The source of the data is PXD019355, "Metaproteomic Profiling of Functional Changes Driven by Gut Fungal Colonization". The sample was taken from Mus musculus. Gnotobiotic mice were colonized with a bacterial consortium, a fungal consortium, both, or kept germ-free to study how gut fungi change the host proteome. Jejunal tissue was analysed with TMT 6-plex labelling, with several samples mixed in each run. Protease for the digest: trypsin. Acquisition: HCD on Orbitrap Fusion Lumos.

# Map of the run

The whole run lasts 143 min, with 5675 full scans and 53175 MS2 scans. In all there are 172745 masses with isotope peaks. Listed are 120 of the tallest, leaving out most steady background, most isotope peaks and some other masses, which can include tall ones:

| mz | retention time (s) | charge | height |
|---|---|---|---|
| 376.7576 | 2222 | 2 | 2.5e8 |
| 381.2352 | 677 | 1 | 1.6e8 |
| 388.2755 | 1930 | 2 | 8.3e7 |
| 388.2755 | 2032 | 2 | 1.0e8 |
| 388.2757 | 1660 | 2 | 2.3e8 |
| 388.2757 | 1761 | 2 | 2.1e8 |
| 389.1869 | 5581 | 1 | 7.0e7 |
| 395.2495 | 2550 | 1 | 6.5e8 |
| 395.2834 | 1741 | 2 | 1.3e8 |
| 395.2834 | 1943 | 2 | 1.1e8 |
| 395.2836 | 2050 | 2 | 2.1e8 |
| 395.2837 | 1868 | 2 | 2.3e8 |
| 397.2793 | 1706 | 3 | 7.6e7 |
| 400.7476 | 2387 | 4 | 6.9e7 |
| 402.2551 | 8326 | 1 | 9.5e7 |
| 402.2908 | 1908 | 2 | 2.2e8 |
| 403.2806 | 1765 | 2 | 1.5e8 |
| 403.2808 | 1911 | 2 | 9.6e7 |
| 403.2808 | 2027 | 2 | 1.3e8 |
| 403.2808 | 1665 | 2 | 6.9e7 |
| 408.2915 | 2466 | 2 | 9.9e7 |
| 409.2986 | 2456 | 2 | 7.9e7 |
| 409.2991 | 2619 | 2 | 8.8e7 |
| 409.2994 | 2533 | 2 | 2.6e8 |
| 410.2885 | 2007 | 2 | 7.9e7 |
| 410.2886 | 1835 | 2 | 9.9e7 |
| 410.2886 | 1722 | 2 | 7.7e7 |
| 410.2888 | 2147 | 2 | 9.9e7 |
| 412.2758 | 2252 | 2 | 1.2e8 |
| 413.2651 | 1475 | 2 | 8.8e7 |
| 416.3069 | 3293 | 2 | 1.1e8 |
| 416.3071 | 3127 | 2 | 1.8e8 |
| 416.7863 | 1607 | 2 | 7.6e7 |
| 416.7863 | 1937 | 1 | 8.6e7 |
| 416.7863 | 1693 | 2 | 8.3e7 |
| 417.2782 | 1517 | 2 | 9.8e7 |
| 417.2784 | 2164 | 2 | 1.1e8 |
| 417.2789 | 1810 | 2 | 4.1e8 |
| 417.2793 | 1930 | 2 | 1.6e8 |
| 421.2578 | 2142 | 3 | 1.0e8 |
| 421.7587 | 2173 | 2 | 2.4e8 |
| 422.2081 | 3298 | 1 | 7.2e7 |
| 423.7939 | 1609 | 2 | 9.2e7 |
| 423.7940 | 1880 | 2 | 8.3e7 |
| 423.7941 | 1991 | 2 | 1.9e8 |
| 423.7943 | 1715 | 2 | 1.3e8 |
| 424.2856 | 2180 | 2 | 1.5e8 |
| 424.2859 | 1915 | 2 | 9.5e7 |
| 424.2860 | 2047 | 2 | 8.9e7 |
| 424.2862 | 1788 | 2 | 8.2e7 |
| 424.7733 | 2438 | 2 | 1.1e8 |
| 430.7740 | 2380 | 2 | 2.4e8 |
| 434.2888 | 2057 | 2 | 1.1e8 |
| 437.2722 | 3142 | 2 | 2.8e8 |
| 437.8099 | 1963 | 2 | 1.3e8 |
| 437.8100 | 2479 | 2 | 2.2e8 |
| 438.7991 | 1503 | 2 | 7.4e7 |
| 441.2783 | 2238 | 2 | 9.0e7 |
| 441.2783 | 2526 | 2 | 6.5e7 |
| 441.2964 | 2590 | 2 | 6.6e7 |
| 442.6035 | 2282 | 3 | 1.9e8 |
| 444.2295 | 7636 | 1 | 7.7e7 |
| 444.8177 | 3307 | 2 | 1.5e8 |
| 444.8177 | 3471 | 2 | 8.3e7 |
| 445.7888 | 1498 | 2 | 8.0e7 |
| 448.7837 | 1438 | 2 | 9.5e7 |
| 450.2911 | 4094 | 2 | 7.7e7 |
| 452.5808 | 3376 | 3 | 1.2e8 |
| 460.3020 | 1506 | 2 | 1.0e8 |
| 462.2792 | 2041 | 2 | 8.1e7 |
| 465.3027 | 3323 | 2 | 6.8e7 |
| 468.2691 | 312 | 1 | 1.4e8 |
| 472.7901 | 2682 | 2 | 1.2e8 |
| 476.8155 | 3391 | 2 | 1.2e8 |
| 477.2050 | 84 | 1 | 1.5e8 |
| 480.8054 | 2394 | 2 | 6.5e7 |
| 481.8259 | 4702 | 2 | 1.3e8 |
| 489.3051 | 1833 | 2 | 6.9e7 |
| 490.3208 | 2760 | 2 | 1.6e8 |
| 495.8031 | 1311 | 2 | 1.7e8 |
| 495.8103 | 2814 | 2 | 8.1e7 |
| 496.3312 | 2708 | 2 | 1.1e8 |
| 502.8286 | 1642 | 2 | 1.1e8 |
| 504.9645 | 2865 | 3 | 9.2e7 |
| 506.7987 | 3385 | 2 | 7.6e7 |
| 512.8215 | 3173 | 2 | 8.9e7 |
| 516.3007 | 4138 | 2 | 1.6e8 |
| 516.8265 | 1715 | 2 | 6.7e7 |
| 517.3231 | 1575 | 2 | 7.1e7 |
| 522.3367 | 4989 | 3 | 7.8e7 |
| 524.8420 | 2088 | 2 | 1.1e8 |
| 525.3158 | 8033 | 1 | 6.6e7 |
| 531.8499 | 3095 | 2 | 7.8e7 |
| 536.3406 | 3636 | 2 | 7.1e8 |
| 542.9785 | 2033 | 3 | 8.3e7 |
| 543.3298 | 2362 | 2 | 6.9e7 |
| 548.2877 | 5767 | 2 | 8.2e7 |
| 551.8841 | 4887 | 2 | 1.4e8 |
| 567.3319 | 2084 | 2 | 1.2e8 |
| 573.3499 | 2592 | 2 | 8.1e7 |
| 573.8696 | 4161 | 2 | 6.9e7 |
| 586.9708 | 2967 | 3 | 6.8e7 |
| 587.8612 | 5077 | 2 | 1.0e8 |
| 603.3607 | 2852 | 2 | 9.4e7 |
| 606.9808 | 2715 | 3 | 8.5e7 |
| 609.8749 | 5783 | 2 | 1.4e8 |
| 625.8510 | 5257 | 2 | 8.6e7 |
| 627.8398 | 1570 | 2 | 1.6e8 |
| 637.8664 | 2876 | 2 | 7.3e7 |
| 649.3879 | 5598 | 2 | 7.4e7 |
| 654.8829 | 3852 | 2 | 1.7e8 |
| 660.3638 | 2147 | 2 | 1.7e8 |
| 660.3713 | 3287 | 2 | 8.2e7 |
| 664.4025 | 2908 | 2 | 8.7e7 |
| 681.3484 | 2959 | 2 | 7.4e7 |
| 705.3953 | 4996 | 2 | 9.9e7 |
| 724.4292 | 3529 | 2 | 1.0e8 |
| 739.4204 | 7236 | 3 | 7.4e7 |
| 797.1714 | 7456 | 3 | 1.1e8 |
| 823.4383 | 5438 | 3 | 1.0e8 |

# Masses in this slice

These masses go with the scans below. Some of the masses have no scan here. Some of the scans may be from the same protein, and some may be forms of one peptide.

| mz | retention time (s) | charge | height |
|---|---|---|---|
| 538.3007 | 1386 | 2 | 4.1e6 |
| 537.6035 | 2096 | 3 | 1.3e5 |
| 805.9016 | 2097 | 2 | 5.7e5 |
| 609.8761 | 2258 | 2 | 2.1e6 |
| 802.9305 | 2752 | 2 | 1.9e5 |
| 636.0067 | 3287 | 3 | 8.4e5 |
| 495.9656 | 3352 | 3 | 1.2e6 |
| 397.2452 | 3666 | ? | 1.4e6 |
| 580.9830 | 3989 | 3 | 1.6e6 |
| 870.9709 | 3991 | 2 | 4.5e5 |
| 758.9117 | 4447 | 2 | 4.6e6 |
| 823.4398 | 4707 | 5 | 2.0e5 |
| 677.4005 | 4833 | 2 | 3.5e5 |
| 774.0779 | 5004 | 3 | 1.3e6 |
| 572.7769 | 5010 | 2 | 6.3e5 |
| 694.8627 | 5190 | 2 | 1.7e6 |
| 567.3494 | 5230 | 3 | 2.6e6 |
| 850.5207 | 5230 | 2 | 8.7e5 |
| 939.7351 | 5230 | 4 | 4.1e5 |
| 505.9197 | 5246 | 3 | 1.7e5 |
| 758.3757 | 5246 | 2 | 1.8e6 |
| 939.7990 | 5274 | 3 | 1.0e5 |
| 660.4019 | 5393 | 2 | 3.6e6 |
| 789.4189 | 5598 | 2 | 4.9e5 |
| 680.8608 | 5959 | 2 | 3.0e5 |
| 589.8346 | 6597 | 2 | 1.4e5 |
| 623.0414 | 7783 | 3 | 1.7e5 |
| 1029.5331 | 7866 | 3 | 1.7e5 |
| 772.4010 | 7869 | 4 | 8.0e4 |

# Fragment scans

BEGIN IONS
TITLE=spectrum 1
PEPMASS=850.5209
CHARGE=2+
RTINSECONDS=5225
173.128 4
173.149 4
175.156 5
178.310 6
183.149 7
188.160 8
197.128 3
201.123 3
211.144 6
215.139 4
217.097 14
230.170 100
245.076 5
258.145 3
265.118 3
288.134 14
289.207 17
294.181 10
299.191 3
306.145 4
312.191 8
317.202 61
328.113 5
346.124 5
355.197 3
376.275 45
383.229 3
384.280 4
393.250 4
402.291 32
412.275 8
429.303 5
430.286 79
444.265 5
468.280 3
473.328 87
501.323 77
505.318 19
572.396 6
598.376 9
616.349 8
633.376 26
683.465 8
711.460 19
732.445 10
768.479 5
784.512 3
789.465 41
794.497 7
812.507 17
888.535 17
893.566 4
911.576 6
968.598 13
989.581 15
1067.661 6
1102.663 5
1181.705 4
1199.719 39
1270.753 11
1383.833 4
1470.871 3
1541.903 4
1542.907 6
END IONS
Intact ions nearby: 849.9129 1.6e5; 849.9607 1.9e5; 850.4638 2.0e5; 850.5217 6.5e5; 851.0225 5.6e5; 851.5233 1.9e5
Leading candidate: (tmt)-SLAPLTVGVQEK(tmt)
Confidence: very strong, 99%
Other possibilities: nothing close
What each peak is:
230.170,cleaved tag
473.328,a3
430.286,b2
501.323,b3
317.202,b1
376.275,y1
789.465,y5
1199.719,y9
402.291,a2
633.376,y3
505.318,y2
711.460,b5
289.207,a1
812.507,b6
888.535,y6
989.581,y7
968.598,b8
1270.753,y10
294.181,int PLT-H2O
732.445,y4
598.376,b4
312.191,int PLT
683.465,a5
616.349,y3-NH3
412.275,b2-H2O
794.497,b6-H2O
183.149,int PL-CO
1067.661,b9
911.576,b7
211.144,int PL
1102.663,y8
893.566,b7-H2O
1181.705,y9-H2O
215.139,int LT
1383.833,y11
173.128,int TV-CO
201.123,int TV
197.128,int LT-H2O
383.229,int APLT
784.512,a6
258.145,int TVG
468.280,int PLTVG

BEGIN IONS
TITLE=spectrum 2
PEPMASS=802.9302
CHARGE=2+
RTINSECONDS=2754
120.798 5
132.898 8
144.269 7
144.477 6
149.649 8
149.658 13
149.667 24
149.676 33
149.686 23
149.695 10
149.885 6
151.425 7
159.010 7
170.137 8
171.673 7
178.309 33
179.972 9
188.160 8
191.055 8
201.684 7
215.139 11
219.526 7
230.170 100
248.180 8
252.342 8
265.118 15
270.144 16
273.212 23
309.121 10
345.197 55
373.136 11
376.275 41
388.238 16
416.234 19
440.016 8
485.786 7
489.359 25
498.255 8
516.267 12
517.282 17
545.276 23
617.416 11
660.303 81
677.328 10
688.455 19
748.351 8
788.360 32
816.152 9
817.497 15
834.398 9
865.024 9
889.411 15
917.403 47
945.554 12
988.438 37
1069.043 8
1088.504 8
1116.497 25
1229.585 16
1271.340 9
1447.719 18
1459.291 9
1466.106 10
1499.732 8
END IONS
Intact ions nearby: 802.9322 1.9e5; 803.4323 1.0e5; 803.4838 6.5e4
Leading candidate: (tmt)-DAEDQEAQLK(tmt)
Confidence: very strong, 99%
Other possibilities: nothing close
What each peak is:
230.170,cleaved tag
660.303,b4
345.197,b1
917.403,b6
376.275,y1
988.438,b7
788.360,b5
489.359,y2
1116.497,b8
545.276,b3
416.234,b2
688.455,y4
517.282,a3
388.238,a2
1229.585,b9
817.497,y5
889.411,a6
945.554,y6
617.416,y3
373.136,int EDQ
1088.504,a8

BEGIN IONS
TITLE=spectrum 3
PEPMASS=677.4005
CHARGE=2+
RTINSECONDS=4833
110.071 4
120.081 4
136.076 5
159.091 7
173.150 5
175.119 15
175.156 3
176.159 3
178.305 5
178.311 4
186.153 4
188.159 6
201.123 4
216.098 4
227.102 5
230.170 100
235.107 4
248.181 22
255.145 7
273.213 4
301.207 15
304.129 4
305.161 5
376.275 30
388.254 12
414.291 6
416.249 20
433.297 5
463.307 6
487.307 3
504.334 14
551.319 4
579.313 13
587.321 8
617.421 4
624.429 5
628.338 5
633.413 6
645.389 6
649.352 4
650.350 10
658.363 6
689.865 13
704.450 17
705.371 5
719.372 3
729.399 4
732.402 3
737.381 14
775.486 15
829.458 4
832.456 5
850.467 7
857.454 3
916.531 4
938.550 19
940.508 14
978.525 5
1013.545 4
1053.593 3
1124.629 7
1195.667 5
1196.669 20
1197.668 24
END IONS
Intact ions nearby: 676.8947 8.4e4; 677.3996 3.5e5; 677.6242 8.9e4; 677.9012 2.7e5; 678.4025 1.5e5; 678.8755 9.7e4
Leading candidate: (tmt)-WYASLQK(tmt)
Confidence: very strong, 99%
Other possibilities: nothing close
What each peak is:
230.170,cleaved tag
376.275,y1
416.249,b1
938.550,y6
704.450,y4
775.486,y5
504.334,y2
737.381,b4
579.313,b2
650.350,b3
850.467,b5
159.091,imm. W
136.076,imm. Y
832.456,b5-H2O
978.525,b6
617.421,y3
551.319,a2
487.307,y2-NH3
719.372,b4-H2O

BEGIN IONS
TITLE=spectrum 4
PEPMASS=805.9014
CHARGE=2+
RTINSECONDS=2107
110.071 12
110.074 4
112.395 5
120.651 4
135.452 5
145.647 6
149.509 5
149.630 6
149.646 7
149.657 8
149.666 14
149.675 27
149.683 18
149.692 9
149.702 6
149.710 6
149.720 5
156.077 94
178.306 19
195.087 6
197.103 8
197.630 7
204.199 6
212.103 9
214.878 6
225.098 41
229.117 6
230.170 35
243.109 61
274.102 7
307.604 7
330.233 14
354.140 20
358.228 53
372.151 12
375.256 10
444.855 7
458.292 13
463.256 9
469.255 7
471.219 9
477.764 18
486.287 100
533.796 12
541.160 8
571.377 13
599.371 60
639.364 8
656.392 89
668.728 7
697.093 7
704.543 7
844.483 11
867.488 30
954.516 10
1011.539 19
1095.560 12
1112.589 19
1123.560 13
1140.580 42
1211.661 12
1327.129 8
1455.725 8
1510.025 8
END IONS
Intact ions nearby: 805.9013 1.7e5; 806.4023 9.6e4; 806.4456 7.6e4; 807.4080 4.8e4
Leading candidate: (tmt)-QQLGPNSGEVESH
Confidence: very strong, 99%
Other possibilities: nothing close
What each peak is:
486.287,b2
156.077,y1
656.392,b4
243.109,y2
599.371,b3
358.228,b1
1140.580,b9
225.098,y2-H2O
230.170,cleaved tag
867.488,b6
354.140,y3-H2O
1011.539,b8
1112.589,a9
330.233,a1
458.292,a2
1123.560,b9-NH3
571.377,a3
372.151,y3
110.071,imm. H
954.516,b7
471.219,y4
212.103,int PN
1455.725,b12
639.364,b4-NH3
274.102,int SGE
229.117,int EV

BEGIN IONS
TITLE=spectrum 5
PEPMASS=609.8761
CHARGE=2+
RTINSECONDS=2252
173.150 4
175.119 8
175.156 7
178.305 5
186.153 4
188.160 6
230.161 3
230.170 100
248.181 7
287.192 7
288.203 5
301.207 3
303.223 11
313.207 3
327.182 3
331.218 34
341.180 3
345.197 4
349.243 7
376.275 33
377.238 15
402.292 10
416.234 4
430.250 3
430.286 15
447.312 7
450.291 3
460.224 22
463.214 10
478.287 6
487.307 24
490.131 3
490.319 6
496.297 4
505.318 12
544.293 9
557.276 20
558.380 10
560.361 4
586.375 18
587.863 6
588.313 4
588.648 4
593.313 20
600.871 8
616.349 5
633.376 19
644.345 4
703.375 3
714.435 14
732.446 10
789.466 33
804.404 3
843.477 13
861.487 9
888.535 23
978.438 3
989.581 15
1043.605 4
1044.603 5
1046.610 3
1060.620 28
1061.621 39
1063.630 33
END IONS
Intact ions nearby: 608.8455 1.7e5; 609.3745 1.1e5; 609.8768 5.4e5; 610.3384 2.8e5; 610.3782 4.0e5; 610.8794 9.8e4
Against scan 1, the neutral mass is about 481.29 Da lighter. Recurring here: that scan's y1, y2, y3, y4, y5 and y6. Moved by the same mass: scan 1's b6 to 331.218 (b1 here), b7 to 430.286 (b2 here), b8 to 487.307 (b3 here), b9 to 586.375 (b4 here).
Leading candidate: (tmt)-TVGVQEK(tmt)
Confidence: very strong, 99%
Other possibilities: nothing close
What each peak is:
230.170,cleaved tag
331.218,b1
376.275,y1
789.466,y5
487.307,b3
888.535,y6
633.376,y3
586.375,b4
430.286,b2
714.435,b5
843.477,b6
505.318,y2
303.223,a1
558.380,a4
732.446,y4
402.292,a2
600.871,prec-H2O++
616.349,y3-NH3

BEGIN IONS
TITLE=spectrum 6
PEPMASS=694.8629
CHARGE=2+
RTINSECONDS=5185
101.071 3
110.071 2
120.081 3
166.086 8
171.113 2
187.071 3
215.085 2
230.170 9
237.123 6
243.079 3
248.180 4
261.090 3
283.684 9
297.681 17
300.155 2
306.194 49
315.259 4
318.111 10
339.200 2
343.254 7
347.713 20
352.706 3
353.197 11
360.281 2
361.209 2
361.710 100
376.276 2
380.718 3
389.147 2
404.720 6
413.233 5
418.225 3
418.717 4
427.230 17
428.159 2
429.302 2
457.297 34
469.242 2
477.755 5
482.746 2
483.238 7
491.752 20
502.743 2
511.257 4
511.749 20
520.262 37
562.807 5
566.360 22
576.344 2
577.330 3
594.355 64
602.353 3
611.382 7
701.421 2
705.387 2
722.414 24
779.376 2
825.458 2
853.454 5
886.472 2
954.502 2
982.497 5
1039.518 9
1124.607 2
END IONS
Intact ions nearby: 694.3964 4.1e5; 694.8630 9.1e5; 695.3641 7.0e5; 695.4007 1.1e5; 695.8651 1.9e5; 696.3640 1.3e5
Leading candidate: (tmt)-LNHQMEGLAF
Confidence: very strong, 99%
Other possibilities: nothing close
What each peak is:
594.355,b3
520.262,b7++
457.297,b2
722.414,b4
566.360,a3
511.749,b7-NH3++
491.752,b6++
427.230,b5++
318.111,int MEG
1039.518,b7
230.170,cleaved tag
166.086,y1
483.238,b6-NH3++
343.254,b1
237.123,y2
982.497,b6
853.454,b5
418.717,b5-NH3++
315.259,a1
511.257,b7-H2O++
577.330,b3-NH3
187.071,int EG
261.090,int ME
243.079,int ME-H2O
101.071,imm. Q
120.081,imm. F
418.225,b5-H2O++
429.302,a2
110.071,imm. H
171.113,int GL
482.746,b6-H2O++
705.387,b4-NH3
389.147,int QME
954.502,a6
300.155,int EGL
576.344,b3-H2O
825.458,a5

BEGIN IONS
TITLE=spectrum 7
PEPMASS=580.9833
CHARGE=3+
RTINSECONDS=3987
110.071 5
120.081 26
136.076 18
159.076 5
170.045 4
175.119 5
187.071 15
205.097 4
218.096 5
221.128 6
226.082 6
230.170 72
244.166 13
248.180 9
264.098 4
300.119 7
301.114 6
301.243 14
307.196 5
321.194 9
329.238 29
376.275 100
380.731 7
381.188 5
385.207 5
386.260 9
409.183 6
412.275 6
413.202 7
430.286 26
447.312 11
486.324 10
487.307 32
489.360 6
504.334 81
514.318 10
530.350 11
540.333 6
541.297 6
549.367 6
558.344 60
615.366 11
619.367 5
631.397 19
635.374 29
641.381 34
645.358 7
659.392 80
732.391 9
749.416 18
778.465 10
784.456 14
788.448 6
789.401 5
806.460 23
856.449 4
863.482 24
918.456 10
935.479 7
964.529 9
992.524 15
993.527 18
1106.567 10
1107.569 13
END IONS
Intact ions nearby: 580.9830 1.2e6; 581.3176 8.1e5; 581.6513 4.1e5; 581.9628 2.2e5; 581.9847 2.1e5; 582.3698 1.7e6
Leading candidate: (tmt)-VTQTFGENMQK(tmt)
Confidence: very strong, 99%
Other possibilities: nothing close
What each peak is:
376.275,y1
504.334,y2
659.392,b4
230.170,cleaved tag
558.344,b3
641.381,b4-H2O
487.307,y2-NH3
635.374,y3
329.238,b1
430.286,b2
120.081,imm. F
863.482,b6
806.460,b5
631.397,a4
993.527,b7 isotope
749.416,y4
992.524,b7
187.071,int GE
301.243,a1
1107.569,b8 isotope
530.350,a3
918.456,y6-NH3
486.324,y2-H2O
1106.567,b8
778.465,a5
964.529,a7
732.391,y4-NH3
935.479,y6
788.448,b5-H2O
412.275,b2-H2O
301.114,int GEN
540.333,b3-H2O
159.076,int GE-CO
205.097,int FG

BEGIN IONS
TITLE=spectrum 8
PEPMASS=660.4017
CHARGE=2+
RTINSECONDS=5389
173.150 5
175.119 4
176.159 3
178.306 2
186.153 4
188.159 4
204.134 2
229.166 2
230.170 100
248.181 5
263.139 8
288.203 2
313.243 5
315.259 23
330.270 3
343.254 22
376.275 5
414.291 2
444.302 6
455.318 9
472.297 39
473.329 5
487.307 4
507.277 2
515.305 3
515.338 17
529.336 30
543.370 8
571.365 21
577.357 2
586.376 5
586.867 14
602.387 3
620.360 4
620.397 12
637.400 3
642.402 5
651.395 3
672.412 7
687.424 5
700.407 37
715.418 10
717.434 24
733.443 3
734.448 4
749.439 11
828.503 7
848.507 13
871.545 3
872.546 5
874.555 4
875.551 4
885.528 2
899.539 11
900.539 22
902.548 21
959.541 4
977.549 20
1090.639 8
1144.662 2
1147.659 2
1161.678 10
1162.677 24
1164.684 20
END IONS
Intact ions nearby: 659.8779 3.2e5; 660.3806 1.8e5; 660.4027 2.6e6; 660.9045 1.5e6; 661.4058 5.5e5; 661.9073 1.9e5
Leading candidate: (tmt)-IEVEK(tmt)PF
Confidence: strong, 95%
Other possibilities: nothing close
What each peak is:
230.170,cleaved tag
472.297,b2
700.407,b4
529.336,b5++
315.259,a1
343.254,b1
571.365,b3
977.549,y6
848.507,y5
620.397,y3
749.439,y4
715.418,int EVEK(tmt)
543.370,a3
263.139,y2
672.412,a4
444.302,a2
586.376,int VEK(tmt)
959.541,y6-H2O
602.387,y3-H2O
651.395,prec-H2O++

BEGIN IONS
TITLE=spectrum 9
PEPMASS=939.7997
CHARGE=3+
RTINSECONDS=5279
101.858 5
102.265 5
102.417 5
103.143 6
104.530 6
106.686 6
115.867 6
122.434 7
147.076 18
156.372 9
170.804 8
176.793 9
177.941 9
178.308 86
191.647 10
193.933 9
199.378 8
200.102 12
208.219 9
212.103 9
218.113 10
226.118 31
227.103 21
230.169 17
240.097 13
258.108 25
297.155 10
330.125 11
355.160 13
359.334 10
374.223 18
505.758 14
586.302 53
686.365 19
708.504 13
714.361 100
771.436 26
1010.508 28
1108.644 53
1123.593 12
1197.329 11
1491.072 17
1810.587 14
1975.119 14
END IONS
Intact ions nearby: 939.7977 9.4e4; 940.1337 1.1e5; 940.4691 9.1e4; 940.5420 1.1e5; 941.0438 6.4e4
Leading candidate: (tmt)-GSPDQPQALPLPEQAQEQAQEQAQ
Confidence: strong, 90%
Other possibilities: nothing close
What each peak is:
714.361,b5
586.302,b4
1010.508,b8
686.365,a5
147.076,y1
374.223,b2
230.169,cleaved tag
355.160,int PEQ
1123.593,b9
200.102,y2-H2O
297.155,int PQA
218.113,y2

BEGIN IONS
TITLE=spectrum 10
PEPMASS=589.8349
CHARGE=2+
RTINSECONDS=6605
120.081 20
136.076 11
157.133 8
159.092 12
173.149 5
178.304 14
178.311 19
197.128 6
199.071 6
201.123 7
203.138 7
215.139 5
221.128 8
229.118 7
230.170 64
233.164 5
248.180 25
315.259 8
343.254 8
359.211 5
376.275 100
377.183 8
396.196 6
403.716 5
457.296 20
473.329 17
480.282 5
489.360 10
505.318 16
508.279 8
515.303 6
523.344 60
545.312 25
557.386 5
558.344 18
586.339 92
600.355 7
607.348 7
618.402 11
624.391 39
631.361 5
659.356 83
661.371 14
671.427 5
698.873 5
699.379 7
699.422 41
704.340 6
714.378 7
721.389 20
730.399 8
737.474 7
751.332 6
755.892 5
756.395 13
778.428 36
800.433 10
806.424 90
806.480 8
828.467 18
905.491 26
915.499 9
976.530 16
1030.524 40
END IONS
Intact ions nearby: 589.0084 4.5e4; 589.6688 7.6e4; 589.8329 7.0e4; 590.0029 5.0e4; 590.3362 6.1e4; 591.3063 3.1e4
Leading candidate: (tmt)-TVDNFVALA
Confidence: very strong, 98%
Other possibilities: nothing close
What each peak is:
806.424,b5
659.356,b4
230.170,cleaved tag
778.428,a5
905.491,b6
545.312,b3
120.081,imm. F
976.530,b7
203.138,y2
631.361,a4

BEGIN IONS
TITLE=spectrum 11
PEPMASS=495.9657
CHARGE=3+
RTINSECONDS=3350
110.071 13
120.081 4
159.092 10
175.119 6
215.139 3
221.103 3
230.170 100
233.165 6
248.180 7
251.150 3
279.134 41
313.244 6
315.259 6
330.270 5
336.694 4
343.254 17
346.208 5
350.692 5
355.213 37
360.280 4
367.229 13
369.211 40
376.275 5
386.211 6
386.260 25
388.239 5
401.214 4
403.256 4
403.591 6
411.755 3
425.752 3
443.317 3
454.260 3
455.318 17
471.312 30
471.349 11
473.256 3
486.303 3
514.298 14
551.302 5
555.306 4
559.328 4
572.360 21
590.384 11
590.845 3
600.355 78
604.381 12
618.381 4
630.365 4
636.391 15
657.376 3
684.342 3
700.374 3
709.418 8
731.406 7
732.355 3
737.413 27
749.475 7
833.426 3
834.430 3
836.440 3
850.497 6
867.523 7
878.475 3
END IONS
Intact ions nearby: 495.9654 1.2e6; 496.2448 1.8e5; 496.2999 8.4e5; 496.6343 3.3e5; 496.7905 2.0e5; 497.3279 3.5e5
Leading candidate: (tmt)-LQEHLK(tmt)PY
Confidence: very strong, 99%
Other possibilities: nothing close
What each peak is:
230.170,cleaved tag
600.355,b3
279.134,y2
369.211,b4++
471.312,b2
737.413,b4
572.360,a3
343.254,b1
455.318,int K(tmt)P
636.391,y3
110.071,imm. H
604.381,b6++
471.349,int LK(tmt)
709.418,a4
749.475,y4
850.497,b5
315.259,a1
618.381,y3-H2O
443.317,a2
425.752,b5++
251.150,int HL

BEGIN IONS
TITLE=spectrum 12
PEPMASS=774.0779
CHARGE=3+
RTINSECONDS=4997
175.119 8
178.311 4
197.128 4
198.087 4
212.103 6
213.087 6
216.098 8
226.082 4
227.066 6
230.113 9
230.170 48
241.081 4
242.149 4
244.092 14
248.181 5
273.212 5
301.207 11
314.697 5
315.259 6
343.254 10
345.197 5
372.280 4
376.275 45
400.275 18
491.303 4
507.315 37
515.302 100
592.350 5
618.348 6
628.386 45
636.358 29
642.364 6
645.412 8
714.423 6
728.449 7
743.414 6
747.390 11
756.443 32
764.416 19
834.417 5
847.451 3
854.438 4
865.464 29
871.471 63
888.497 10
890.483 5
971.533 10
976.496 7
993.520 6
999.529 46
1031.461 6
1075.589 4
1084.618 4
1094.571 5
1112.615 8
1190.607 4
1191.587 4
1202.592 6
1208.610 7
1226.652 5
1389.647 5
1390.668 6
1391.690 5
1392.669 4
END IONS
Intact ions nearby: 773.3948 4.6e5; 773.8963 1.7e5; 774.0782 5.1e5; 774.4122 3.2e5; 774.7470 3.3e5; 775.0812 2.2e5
Leading candidate: (tmt)-AVDLQDQINTQTQEMK(tmt)
Confidence: very strong, 99%
Other possibilities: nothing close
What each peak is:
515.302,b3
871.471,b6
230.170,cleaved tag
999.529,b7
628.386,b4
376.275,y1
507.315,y2
756.443,b5
636.358,y3
865.464,y5
764.416,y4
400.275,b2
244.092,int QD
747.390,y4-NH3
301.207,b1
971.533,a7
230.113,int TQ
216.098,int NT
1112.615,b8
728.449,a5
976.496,y6-NH3
1208.610,y8
618.348,y3-H2O
993.520,y6
212.103,int TQ-H2O
273.212,a1
1094.571,y7
1226.652,b9
372.280,a2
1190.607,y8-H2O
198.087,int NT-H2O
854.438,b6-NH3
1191.587,y8-NH3
242.149,int LQ
1084.618,a8
847.451,y5-H2O

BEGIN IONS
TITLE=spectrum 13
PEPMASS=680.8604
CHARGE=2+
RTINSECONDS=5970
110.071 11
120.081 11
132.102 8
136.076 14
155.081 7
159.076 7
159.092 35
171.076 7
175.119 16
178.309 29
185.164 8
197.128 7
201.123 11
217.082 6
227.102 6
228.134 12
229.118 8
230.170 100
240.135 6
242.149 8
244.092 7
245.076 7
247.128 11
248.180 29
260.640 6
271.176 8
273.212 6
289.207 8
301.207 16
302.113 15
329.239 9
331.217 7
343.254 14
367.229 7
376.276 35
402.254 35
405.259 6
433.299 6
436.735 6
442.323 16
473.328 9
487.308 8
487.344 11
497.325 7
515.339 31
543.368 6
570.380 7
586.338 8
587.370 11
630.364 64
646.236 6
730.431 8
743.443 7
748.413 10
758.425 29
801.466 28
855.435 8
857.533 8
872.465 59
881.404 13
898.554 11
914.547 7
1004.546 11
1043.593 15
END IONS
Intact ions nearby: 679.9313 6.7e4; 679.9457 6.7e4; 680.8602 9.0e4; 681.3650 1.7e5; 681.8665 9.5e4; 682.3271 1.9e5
Leading candidate: (tmt)-ATIDQNLEDL
Confidence: very strong, 99%
Other possibilities: nothing close
What each peak is:
230.170,cleaved tag
630.364,b4
872.465,b6
402.254,b2
515.339,b3
758.425,b5
301.207,b1
487.344,a3
247.128,y2
855.435,b6-NH3
229.118,y2-H2O
730.431,a5
132.102,y1
497.325,b3-H2O
273.212,a1

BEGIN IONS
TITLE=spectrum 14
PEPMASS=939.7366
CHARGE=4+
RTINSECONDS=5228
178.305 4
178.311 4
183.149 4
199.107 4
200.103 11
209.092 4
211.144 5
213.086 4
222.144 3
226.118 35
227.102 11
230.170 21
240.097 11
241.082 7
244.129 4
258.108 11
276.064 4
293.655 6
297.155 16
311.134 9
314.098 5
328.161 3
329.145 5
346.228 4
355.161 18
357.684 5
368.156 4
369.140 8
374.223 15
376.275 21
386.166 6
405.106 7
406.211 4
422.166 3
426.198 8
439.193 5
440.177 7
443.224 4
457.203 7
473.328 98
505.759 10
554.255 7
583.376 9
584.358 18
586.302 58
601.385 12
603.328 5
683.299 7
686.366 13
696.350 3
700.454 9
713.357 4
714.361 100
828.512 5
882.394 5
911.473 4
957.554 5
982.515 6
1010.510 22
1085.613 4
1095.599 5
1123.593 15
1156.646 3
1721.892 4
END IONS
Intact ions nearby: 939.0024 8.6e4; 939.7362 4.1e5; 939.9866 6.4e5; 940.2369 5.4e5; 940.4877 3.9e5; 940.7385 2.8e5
Relative to scan 9, the neutral mass is about 938.54 Da heavier. Shared peaks include scan 9's b2, b4, b5, b8 and b9. Moved by the same mass: that scan's y1 to 1085.613 (y7 here), y2 to 1156.646 (y8 here).
Leading candidate: (tmt)-GSPDQPQALPLPEQAQEQAQEQAQEQVQPK(tmt)
Confidence: strong, 90%
Other possibilities: nothing close
What each peak is:
714.361,b5
473.328,y2
586.302,b4
226.118,int QP
1010.510,b8
376.275,y1
230.170,cleaved tag
355.161,int PEQ
584.358,y3-NH3
297.155,int PQA
374.223,b2
1123.593,b9
686.366,a5
601.385,y3
258.108,int EQ
227.102,int PE
240.097,int EQ-H2O
200.103,int QA
311.134,int EQA-H2O
583.376,y3-H2O
700.454,y4
426.198,int PEQA
457.203,int EQAQ
683.299,int PEQAQE
554.255,int PEQAQ
386.166,int QEQ
982.515,a8
329.145,int EQA
828.512,y5
211.144,int LP
1095.599,a9
957.554,y6
346.228,a2
199.107,int PE-CO
183.149,int LP-CO
209.092,int PE-H2O
213.086,int PD
368.156,int QEQ-H2O
1085.613,y7
1156.646,y8
696.350,b5-H2O
328.161,int QAQ

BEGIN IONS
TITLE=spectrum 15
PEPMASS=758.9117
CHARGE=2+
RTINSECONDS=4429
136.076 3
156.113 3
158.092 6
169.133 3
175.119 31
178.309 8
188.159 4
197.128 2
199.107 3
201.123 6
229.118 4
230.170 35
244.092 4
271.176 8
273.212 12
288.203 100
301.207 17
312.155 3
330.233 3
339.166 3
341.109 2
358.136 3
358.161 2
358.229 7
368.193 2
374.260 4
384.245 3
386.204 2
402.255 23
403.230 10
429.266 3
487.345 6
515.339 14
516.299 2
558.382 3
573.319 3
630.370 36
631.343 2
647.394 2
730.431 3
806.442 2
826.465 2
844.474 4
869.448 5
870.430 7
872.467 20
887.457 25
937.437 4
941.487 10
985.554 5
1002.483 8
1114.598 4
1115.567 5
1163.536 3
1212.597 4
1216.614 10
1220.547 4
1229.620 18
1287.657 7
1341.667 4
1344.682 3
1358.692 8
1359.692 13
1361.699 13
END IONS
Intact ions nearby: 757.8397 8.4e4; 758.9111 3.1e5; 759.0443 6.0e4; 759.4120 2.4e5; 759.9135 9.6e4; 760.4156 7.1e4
Compared with scan 13, the neutral mass is about 156.10 Da heavier. Shared peaks include scan 13's b1, b2, b3, b4 and b6. Shifted by that mass: that scan's y1 to 288.203 (y2 here), y2 to 403.230 (y3 here).
Leading candidate: (tmt)-ATIDQNLEDLR
Confidence: very strong, 99%
Other possibilities: nothing close
What each peak is:
288.203,y2
630.370,b4
230.170,cleaved tag
175.119,y1
887.457,y7
402.255,b2
872.467,b6
1229.620,b9
301.207,b1
515.339,b3
273.212,a1
403.230,y3
1216.614,y10
1002.483,y8
271.176,y2-NH3
870.430,y7-NH3
487.345,a3
201.123,int ID-CO
158.092,y1-NH3
985.554,b7
869.448,y7-H2O
1115.567,y9
374.260,a2
244.092,int DQ
1212.597,b9-NH3
229.118,int ID
1114.598,b8
844.474,a6
358.136,int DQN
384.245,b2-H2O
386.204,y3-NH3
358.161,int LED

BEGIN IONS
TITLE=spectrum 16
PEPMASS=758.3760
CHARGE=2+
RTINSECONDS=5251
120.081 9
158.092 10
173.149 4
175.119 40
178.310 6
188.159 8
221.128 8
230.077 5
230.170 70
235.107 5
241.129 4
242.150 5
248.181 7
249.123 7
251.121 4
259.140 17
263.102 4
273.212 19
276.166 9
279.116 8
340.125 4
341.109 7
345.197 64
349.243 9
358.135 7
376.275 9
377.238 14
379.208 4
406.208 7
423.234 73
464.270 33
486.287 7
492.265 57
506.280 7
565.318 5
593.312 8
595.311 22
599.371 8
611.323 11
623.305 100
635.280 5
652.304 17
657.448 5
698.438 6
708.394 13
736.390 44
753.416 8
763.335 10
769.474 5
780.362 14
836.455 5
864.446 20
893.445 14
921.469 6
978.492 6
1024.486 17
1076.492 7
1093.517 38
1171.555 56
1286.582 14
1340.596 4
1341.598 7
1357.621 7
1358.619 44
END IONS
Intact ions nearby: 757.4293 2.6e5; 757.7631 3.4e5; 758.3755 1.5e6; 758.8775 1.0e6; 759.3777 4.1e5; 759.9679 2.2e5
Leading candidate: (tmt)-DFMIQGGDFTR
Confidence: very strong, 99%
Other possibilities: nothing close
What each peak is:
623.305,b3
423.234,y3
230.170,cleaved tag
345.197,b1
492.265,b2
1171.555,y10
736.390,b4
175.119,y1
1093.517,b8
464.270,a2
595.311,a3
864.446,b5
259.140,y2-NH3
1024.486,y9
652.304,y6
893.445,y8
780.362,y7
708.394,a4
763.335,y7-NH3
158.092,y1-NH3
276.166,y2
120.081,imm. F
279.116,int FM
221.128,int FT-CO
1076.492,b8-NH3
358.135,int QGGD
249.123,int FT
406.208,y3-NH3
978.492,b7
921.469,b6
635.280,y6-NH3
235.107,int DF-CO
242.150,int IQ
836.455,a5
230.077,int GGD
251.121,int FM-CO
263.102,int DF

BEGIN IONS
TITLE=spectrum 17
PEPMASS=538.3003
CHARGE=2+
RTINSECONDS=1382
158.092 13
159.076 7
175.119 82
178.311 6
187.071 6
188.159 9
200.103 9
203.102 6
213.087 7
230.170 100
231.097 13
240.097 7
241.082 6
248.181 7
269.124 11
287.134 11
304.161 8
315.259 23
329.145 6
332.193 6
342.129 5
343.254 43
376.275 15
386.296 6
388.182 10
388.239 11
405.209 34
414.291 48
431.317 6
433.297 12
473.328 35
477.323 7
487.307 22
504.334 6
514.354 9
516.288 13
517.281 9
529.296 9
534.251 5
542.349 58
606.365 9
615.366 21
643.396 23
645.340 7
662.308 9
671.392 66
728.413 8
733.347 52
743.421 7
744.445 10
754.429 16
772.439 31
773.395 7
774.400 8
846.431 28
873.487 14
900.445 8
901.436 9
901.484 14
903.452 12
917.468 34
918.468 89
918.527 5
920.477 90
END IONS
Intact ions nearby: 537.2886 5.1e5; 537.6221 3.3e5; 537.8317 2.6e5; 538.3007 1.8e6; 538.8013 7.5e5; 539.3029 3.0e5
Leading candidate: (tmt)-LAQETER
Confidence: very strong, 99%
Other possibilities: nothing close
What each peak is:
230.170,cleaved tag
175.119,y1
671.392,b4
542.349,b3
733.347,y6
414.291,b2
343.254,b1
405.209,y3
772.439,b5
643.396,a4
315.259,a1
754.429,b5-H2O
873.487,a6
901.484,b6
158.092,y1-NH3
231.097,int ET
287.134,y2-NH3
388.182,y3-NH3
744.445,a5
200.103,int AQ
529.296,prec-H2O++
514.354,a3
662.308,y5
304.161,y2
213.087,int ET-H2O
329.145,int AQE
203.102,int ET-CO
386.296,a2
534.251,y4

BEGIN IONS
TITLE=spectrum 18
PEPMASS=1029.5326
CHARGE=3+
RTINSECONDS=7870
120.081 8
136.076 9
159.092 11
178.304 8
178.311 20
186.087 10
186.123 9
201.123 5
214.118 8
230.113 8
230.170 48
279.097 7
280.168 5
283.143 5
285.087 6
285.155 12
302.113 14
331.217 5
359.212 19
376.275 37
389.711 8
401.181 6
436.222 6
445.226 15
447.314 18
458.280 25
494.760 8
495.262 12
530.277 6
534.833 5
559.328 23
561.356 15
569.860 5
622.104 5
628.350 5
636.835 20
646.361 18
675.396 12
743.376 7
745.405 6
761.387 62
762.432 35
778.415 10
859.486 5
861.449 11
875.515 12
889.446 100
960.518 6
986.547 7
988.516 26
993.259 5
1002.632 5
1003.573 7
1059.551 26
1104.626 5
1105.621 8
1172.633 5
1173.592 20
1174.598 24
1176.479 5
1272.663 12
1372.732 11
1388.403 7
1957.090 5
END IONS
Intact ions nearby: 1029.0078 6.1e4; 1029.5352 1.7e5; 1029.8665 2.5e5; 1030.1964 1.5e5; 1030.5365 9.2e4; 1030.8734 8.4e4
Leading candidate: (tmt)-EVTSDQVANVVWDYFTQLSNNAK(tmt)
Confidence: very strong, 99%
Other possibilities: nothing close
What each peak is:
889.446,b6
761.387,b5
230.170,cleaved tag
376.275,y1
762.432,y5
988.516,b7
1059.551,b8
458.280,b2
1174.598,b9 isotope
559.328,b3
1173.592,b9
359.212,b1
646.361,b4
447.314,y2
561.356,y3
302.113,int WD
675.396,y4
875.515,y6
1272.663,b10
285.155,int VAN
159.092,imm. W
861.449,a6
186.087,int AN
136.076,imm. Y
186.123,int NV-CO
120.081,imm. F
214.118,int NV
230.113,int TQ
743.376,b5-H2O
986.547,y7-NH3
279.097,int DY
1003.573,y7
401.181,int VWD
745.405,y5-NH3
960.518,a7
628.350,b4-H2O
1104.626,y8
331.217,a1
201.123,int VT

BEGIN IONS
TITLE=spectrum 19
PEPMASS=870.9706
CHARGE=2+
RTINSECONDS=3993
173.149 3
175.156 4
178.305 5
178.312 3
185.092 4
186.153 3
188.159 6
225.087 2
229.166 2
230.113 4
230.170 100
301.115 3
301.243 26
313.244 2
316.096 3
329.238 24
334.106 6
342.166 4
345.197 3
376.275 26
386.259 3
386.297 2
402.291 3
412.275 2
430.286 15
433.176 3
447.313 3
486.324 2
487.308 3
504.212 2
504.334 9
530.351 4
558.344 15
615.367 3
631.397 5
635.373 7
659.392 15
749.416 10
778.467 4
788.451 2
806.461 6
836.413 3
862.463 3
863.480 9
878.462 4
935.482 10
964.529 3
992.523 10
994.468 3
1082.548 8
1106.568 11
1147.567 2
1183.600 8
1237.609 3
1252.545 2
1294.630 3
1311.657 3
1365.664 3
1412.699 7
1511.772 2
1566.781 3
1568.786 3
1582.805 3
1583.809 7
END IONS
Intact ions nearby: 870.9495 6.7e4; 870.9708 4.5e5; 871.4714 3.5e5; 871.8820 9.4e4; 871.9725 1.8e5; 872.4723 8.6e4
The same neutral mass as scan 7, in a different charge state and at about the same time. Shared peaks include scan 7's b6, b7, b8, y1, y2, y3, y4 and y6.
Leading candidate: (tmt)-VTQTFGENMQK(tmt)
Confidence: very strong, 99%
Other possibilities: nothing close
What each peak is:
230.170,cleaved tag
376.275,y1
301.243,a1
329.238,b1
659.392,b4
430.286,b2
558.344,b3
1106.568,b8
749.416,y4
935.482,y6
992.523,b7
504.334,y2
863.480,b6
1183.600,y8
1082.548,y7
1412.699,y10
635.373,y3
806.461,b5
631.397,a4
778.467,a5
878.462,y5
530.351,a3
230.113,int TQ
1365.664,b10
301.115,int GEN
1237.609,b9
487.308,y2-NH3
964.529,a7
402.291,a2
862.463,prec-NH3++
1311.657,y9
1294.630,y9-NH3
788.451,b5-H2O
412.275,b2-H2O
486.324,y2-H2O

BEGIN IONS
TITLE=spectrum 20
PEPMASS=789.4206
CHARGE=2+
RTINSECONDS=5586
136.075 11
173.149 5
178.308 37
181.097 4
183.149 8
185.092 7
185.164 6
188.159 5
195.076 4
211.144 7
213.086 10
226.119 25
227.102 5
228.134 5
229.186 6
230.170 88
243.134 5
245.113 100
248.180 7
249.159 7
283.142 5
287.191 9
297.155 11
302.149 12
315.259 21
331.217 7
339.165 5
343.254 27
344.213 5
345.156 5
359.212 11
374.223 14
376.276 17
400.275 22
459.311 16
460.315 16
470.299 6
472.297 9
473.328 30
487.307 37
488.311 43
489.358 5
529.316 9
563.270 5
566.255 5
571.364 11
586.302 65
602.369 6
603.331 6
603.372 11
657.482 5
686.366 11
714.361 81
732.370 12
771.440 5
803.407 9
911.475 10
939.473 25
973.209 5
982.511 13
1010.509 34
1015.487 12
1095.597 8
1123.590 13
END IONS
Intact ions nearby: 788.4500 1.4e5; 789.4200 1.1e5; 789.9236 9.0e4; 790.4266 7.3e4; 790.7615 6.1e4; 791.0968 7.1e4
Against scan 9, this peptide measures about 1239.55 Da lighter. Shared peaks include scan 9's b2, b4, b5, b8 and b9.
Leading candidate: (tmt)-GSPDQPQALPLPE
Confidence: very strong, 99%
Other possibilities: nothing close
What each peak is:
245.113,y2
230.170,cleaved tag
714.361,b5
586.302,b4
1010.509,b8
939.473,b7
374.223,b2
1123.590,b9
982.511,a8
297.155,int PQA
686.366,a5
911.475,a7
287.191,b1
1095.597,a9
566.255,int PDQPQ
227.102,y2-H2O

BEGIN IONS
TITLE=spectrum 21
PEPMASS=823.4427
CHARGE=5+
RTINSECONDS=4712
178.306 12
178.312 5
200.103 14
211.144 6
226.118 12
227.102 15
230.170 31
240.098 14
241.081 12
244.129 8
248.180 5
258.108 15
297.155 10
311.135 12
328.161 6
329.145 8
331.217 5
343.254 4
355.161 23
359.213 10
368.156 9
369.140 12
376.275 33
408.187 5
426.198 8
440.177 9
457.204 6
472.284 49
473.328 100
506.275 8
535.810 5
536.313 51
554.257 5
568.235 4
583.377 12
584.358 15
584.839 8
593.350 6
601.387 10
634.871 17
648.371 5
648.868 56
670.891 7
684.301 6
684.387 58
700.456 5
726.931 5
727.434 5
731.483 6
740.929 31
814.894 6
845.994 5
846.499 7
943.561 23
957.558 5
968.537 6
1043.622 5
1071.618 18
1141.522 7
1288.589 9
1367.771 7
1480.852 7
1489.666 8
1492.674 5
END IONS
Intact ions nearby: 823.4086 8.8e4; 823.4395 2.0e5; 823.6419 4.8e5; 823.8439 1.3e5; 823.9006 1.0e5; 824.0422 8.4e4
Relative to scan 14, the neutral mass is about 357.26 Da heavier. The peaks in common include that scan's y1, y2, y3, y4 and y6. Shifted by that mass: that scan's b2 to 731.483 (b3 here), b4 to 943.561 (b5 here), b5 to 1071.618 (b6 here), b8 to 1367.771 (b9 here), b9 to 1480.852 (b10 here).
Leading candidate: (tmt)-K(tmt)GSPDQPQALPLPEQAQEQAQEQAQEQVQPK(tmt)
Confidence: strong, 90%
Other possibilities: nothing close
What each peak is:
473.328,y2
684.387,b9++
648.868,b8++
536.313,b6++
472.284,b5++
376.275,y1
740.929,b10++
230.170,cleaved tag
943.561,b5
355.161,int PEQ
1071.618,b6
584.358,y3-NH3
227.102,int PE
258.108,int EQ
200.103,int QA
240.098,int EQ-H2O
311.135,int EQA-H2O
583.377,y3-H2O
226.118,int QP
601.387,y3
297.155,int PQA
329.145,int EQA
584.839,b7++
426.198,int PEQA
1367.771,b9
1480.852,b10
846.499,b12++ isotope
211.144,int LP
457.204,int EQAQ
328.161,int QAQ
731.483,b3
845.994,b12++
554.257,int PEQAQ
957.558,y6
700.456,y4
1043.622,a6

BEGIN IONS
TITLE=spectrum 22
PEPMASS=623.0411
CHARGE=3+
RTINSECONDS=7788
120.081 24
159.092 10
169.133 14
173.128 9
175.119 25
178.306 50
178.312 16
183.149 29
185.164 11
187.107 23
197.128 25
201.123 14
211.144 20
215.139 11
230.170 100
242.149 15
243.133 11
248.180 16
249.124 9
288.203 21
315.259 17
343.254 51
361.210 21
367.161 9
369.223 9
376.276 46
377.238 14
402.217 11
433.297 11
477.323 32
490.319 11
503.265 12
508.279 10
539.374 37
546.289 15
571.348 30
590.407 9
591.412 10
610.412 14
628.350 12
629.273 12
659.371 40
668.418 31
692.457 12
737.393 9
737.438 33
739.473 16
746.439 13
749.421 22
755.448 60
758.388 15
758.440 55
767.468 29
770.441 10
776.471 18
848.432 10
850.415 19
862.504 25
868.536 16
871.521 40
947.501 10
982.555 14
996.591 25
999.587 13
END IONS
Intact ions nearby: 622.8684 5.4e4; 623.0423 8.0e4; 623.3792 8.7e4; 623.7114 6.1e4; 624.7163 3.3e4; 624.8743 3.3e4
Leading candidate: (tmt)-LPVESIQIVLEELR
Confidence: very strong, 99%
Other possibilities: nothing close
What each peak is:
230.170,cleaved tag
755.448,b5
758.440,y6
343.254,b1
659.371,y5
871.521,y7
539.374,b3
737.438,b5-H2O
668.418,b4
175.119,y1
996.591,b7
288.203,y2
315.259,a1
868.536,b6
546.289,y4
982.555,y8-NH3
999.587,y8

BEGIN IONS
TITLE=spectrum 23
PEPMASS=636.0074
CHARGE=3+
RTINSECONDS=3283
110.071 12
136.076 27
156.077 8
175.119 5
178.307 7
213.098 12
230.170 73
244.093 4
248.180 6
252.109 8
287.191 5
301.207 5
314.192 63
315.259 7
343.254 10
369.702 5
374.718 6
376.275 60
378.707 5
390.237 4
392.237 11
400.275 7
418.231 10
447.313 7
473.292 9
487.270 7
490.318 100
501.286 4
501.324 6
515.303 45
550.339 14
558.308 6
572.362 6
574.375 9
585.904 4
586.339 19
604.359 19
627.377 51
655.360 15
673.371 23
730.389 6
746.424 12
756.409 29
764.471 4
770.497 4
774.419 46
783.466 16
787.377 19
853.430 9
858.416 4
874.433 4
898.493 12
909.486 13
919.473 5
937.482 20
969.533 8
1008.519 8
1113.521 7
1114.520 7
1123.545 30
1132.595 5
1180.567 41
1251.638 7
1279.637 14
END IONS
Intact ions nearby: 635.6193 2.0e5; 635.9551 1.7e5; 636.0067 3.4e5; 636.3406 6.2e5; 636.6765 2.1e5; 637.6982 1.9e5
Leading candidate: (tmt)-LGDASTYADGVHNK(tmt)
Confidence: very strong, 99%
Other possibilities: nothing close
What each peak is:
490.318,y2
230.170,cleaved tag
314.192,y3++
376.275,y1
627.377,y3
774.419,b6
515.303,b3
1180.567,b10
1123.545,b9
756.409,b6-H2O
136.076,imm. Y
673.371,b5
937.482,b7
586.339,b4
783.466,y5
655.360,b5-H2O
1279.637,b11
909.486,a7
898.493,y6
746.424,a6
110.071,imm. H
392.237,y5++
343.254,b1
473.292,y2-NH3
969.533,y7
1008.519,b8
252.109,int HN
1251.638,a11
400.275,b2
315.259,a1
1132.595,y8
919.473,b7-H2O
244.093,int GDA

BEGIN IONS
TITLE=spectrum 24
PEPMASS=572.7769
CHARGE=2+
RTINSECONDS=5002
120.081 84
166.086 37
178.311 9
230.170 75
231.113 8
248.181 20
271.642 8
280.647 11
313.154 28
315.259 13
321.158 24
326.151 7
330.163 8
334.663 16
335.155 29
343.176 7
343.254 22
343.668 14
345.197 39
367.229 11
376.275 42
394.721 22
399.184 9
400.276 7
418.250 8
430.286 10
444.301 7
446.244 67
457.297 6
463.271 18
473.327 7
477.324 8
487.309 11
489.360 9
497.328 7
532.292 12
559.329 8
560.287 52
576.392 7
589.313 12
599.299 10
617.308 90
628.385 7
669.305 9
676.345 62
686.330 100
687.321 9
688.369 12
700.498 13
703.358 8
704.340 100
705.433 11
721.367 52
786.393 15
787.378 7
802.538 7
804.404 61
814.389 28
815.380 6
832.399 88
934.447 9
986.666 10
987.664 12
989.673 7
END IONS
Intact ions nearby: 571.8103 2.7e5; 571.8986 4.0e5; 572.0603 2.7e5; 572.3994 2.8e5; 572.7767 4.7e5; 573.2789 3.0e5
Leading candidate: (tmt)-DTNGSQFF
Confidence: very strong, 99%
Other possibilities: nothing close
What each peak is:
704.340,b5
686.330,b5-H2O
617.308,b4
832.399,b6
120.081,imm. F
230.170,cleaved tag
446.244,b2
676.345,a5
804.404,a6
560.287,b3
345.197,b1
166.086,y1
814.389,b6-H2O
313.154,y2
532.292,a3
589.313,a4
599.299,b4-H2O
418.250,a2
815.380,b6-NH3

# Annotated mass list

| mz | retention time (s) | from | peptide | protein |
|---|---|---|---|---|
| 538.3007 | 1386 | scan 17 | (tmt)-LAQETER | Apoa4 |
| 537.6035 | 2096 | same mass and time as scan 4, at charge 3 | (tmt)-QQLGPNSGEVESH | Apoa4 |
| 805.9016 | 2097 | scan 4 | (tmt)-QQLGPNSGEVESH | Apoa4 |
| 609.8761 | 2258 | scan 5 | (tmt)-TVGVQEK(tmt) | Apoa4 |
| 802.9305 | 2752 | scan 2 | (tmt)-DAEDQEAQLK(tmt) | Nudc |
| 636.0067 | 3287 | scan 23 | (tmt)-LGDASTYADGVHNK(tmt) | Apoa4 |
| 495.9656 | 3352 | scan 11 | (tmt)-LQEHLK(tmt)PY | Apoa4 |
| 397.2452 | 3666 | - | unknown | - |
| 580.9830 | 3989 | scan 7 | (tmt)-VTQTFGENMQK(tmt) | Apoa4 |
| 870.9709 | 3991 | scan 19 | (tmt)-VTQTFGENMQK(tmt) | Apoa4 |
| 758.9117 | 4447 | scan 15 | (tmt)-ATIDQNLEDLR | Apoa4 |
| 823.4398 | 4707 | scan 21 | (tmt)-K(tmt)GSPDQPQALPLPEQAQEQAQEQAQEQVQPK(tmt) | Apoa4 |
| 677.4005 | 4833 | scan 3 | (tmt)-WYASLQK(tmt) | Tspo |
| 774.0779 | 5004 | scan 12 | (tmt)-AVDLQDQINTQTQEMK(tmt) | Apoa4 |
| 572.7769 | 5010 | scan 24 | (tmt)-DTNGSQFF | Ppib (or a close relative) |
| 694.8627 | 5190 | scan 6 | (tmt)-LNHQMEGLAF | Apoa4 |
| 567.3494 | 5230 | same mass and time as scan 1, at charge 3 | (tmt)-SLAPLTVGVQEK(tmt) | Apoa4 |
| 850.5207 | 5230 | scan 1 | (tmt)-SLAPLTVGVQEK(tmt) | Apoa4 |
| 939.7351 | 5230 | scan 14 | (tmt)-GSPDQPQALPLPEQAQEQAQEQAQEQVQPK(tmt) | Apoa4 |
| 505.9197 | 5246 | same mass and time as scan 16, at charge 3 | (tmt)-DFMIQGGDFTR | Ppib |
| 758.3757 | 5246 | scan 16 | (tmt)-DFMIQGGDFTR | Ppib |
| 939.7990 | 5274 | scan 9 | (tmt)-GSPDQPQALPLPEQAQEQAQEQAQ | Apoa4 |
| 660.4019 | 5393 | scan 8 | (tmt)-IEVEK(tmt)PF | Ppib |
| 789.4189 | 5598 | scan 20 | (tmt)-GSPDQPQALPLPE | Apoa4 |
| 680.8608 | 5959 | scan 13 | (tmt)-ATIDQNLEDL | Apoa4 |
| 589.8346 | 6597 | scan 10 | (tmt)-TVDNFVALA | Ppib |
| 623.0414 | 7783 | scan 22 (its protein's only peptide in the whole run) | (tmt)-LPVESIQIVLEELR | Vps25 (rests on one peptide) |
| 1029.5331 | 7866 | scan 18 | (tmt)-EVTSDQVANVVWDYFTQLSNNAK(tmt) | Apoa4 |
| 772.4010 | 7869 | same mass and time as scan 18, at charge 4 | (tmt)-EVTSDQVANVVWDYFTQLSNNAK(tmt) | Apoa4 |

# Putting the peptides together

- Scans 1, 4, 5, 6, 7, 9, 11, 12, 13, 14, 15, 17, 18, 19, 20, 21 and 23: 16 peptides of Apolipoprotein A-IV (Apoa4, P06728). These scans cover residues 21-43, 66-79, 91-97, 120-154, 210-220, 222-243, 327-339 and 361-391 of its 395 residues.
- Scans 8, 10, 16 and 24: 4 peptides of Peptidyl-prolyl cis-trans isomerase B (Ppib, P24369). These scans cover residues 72-80, 99-109, 146-153 and 205-211 of its 216 residues. 1 of the peptides could also come from a close relative.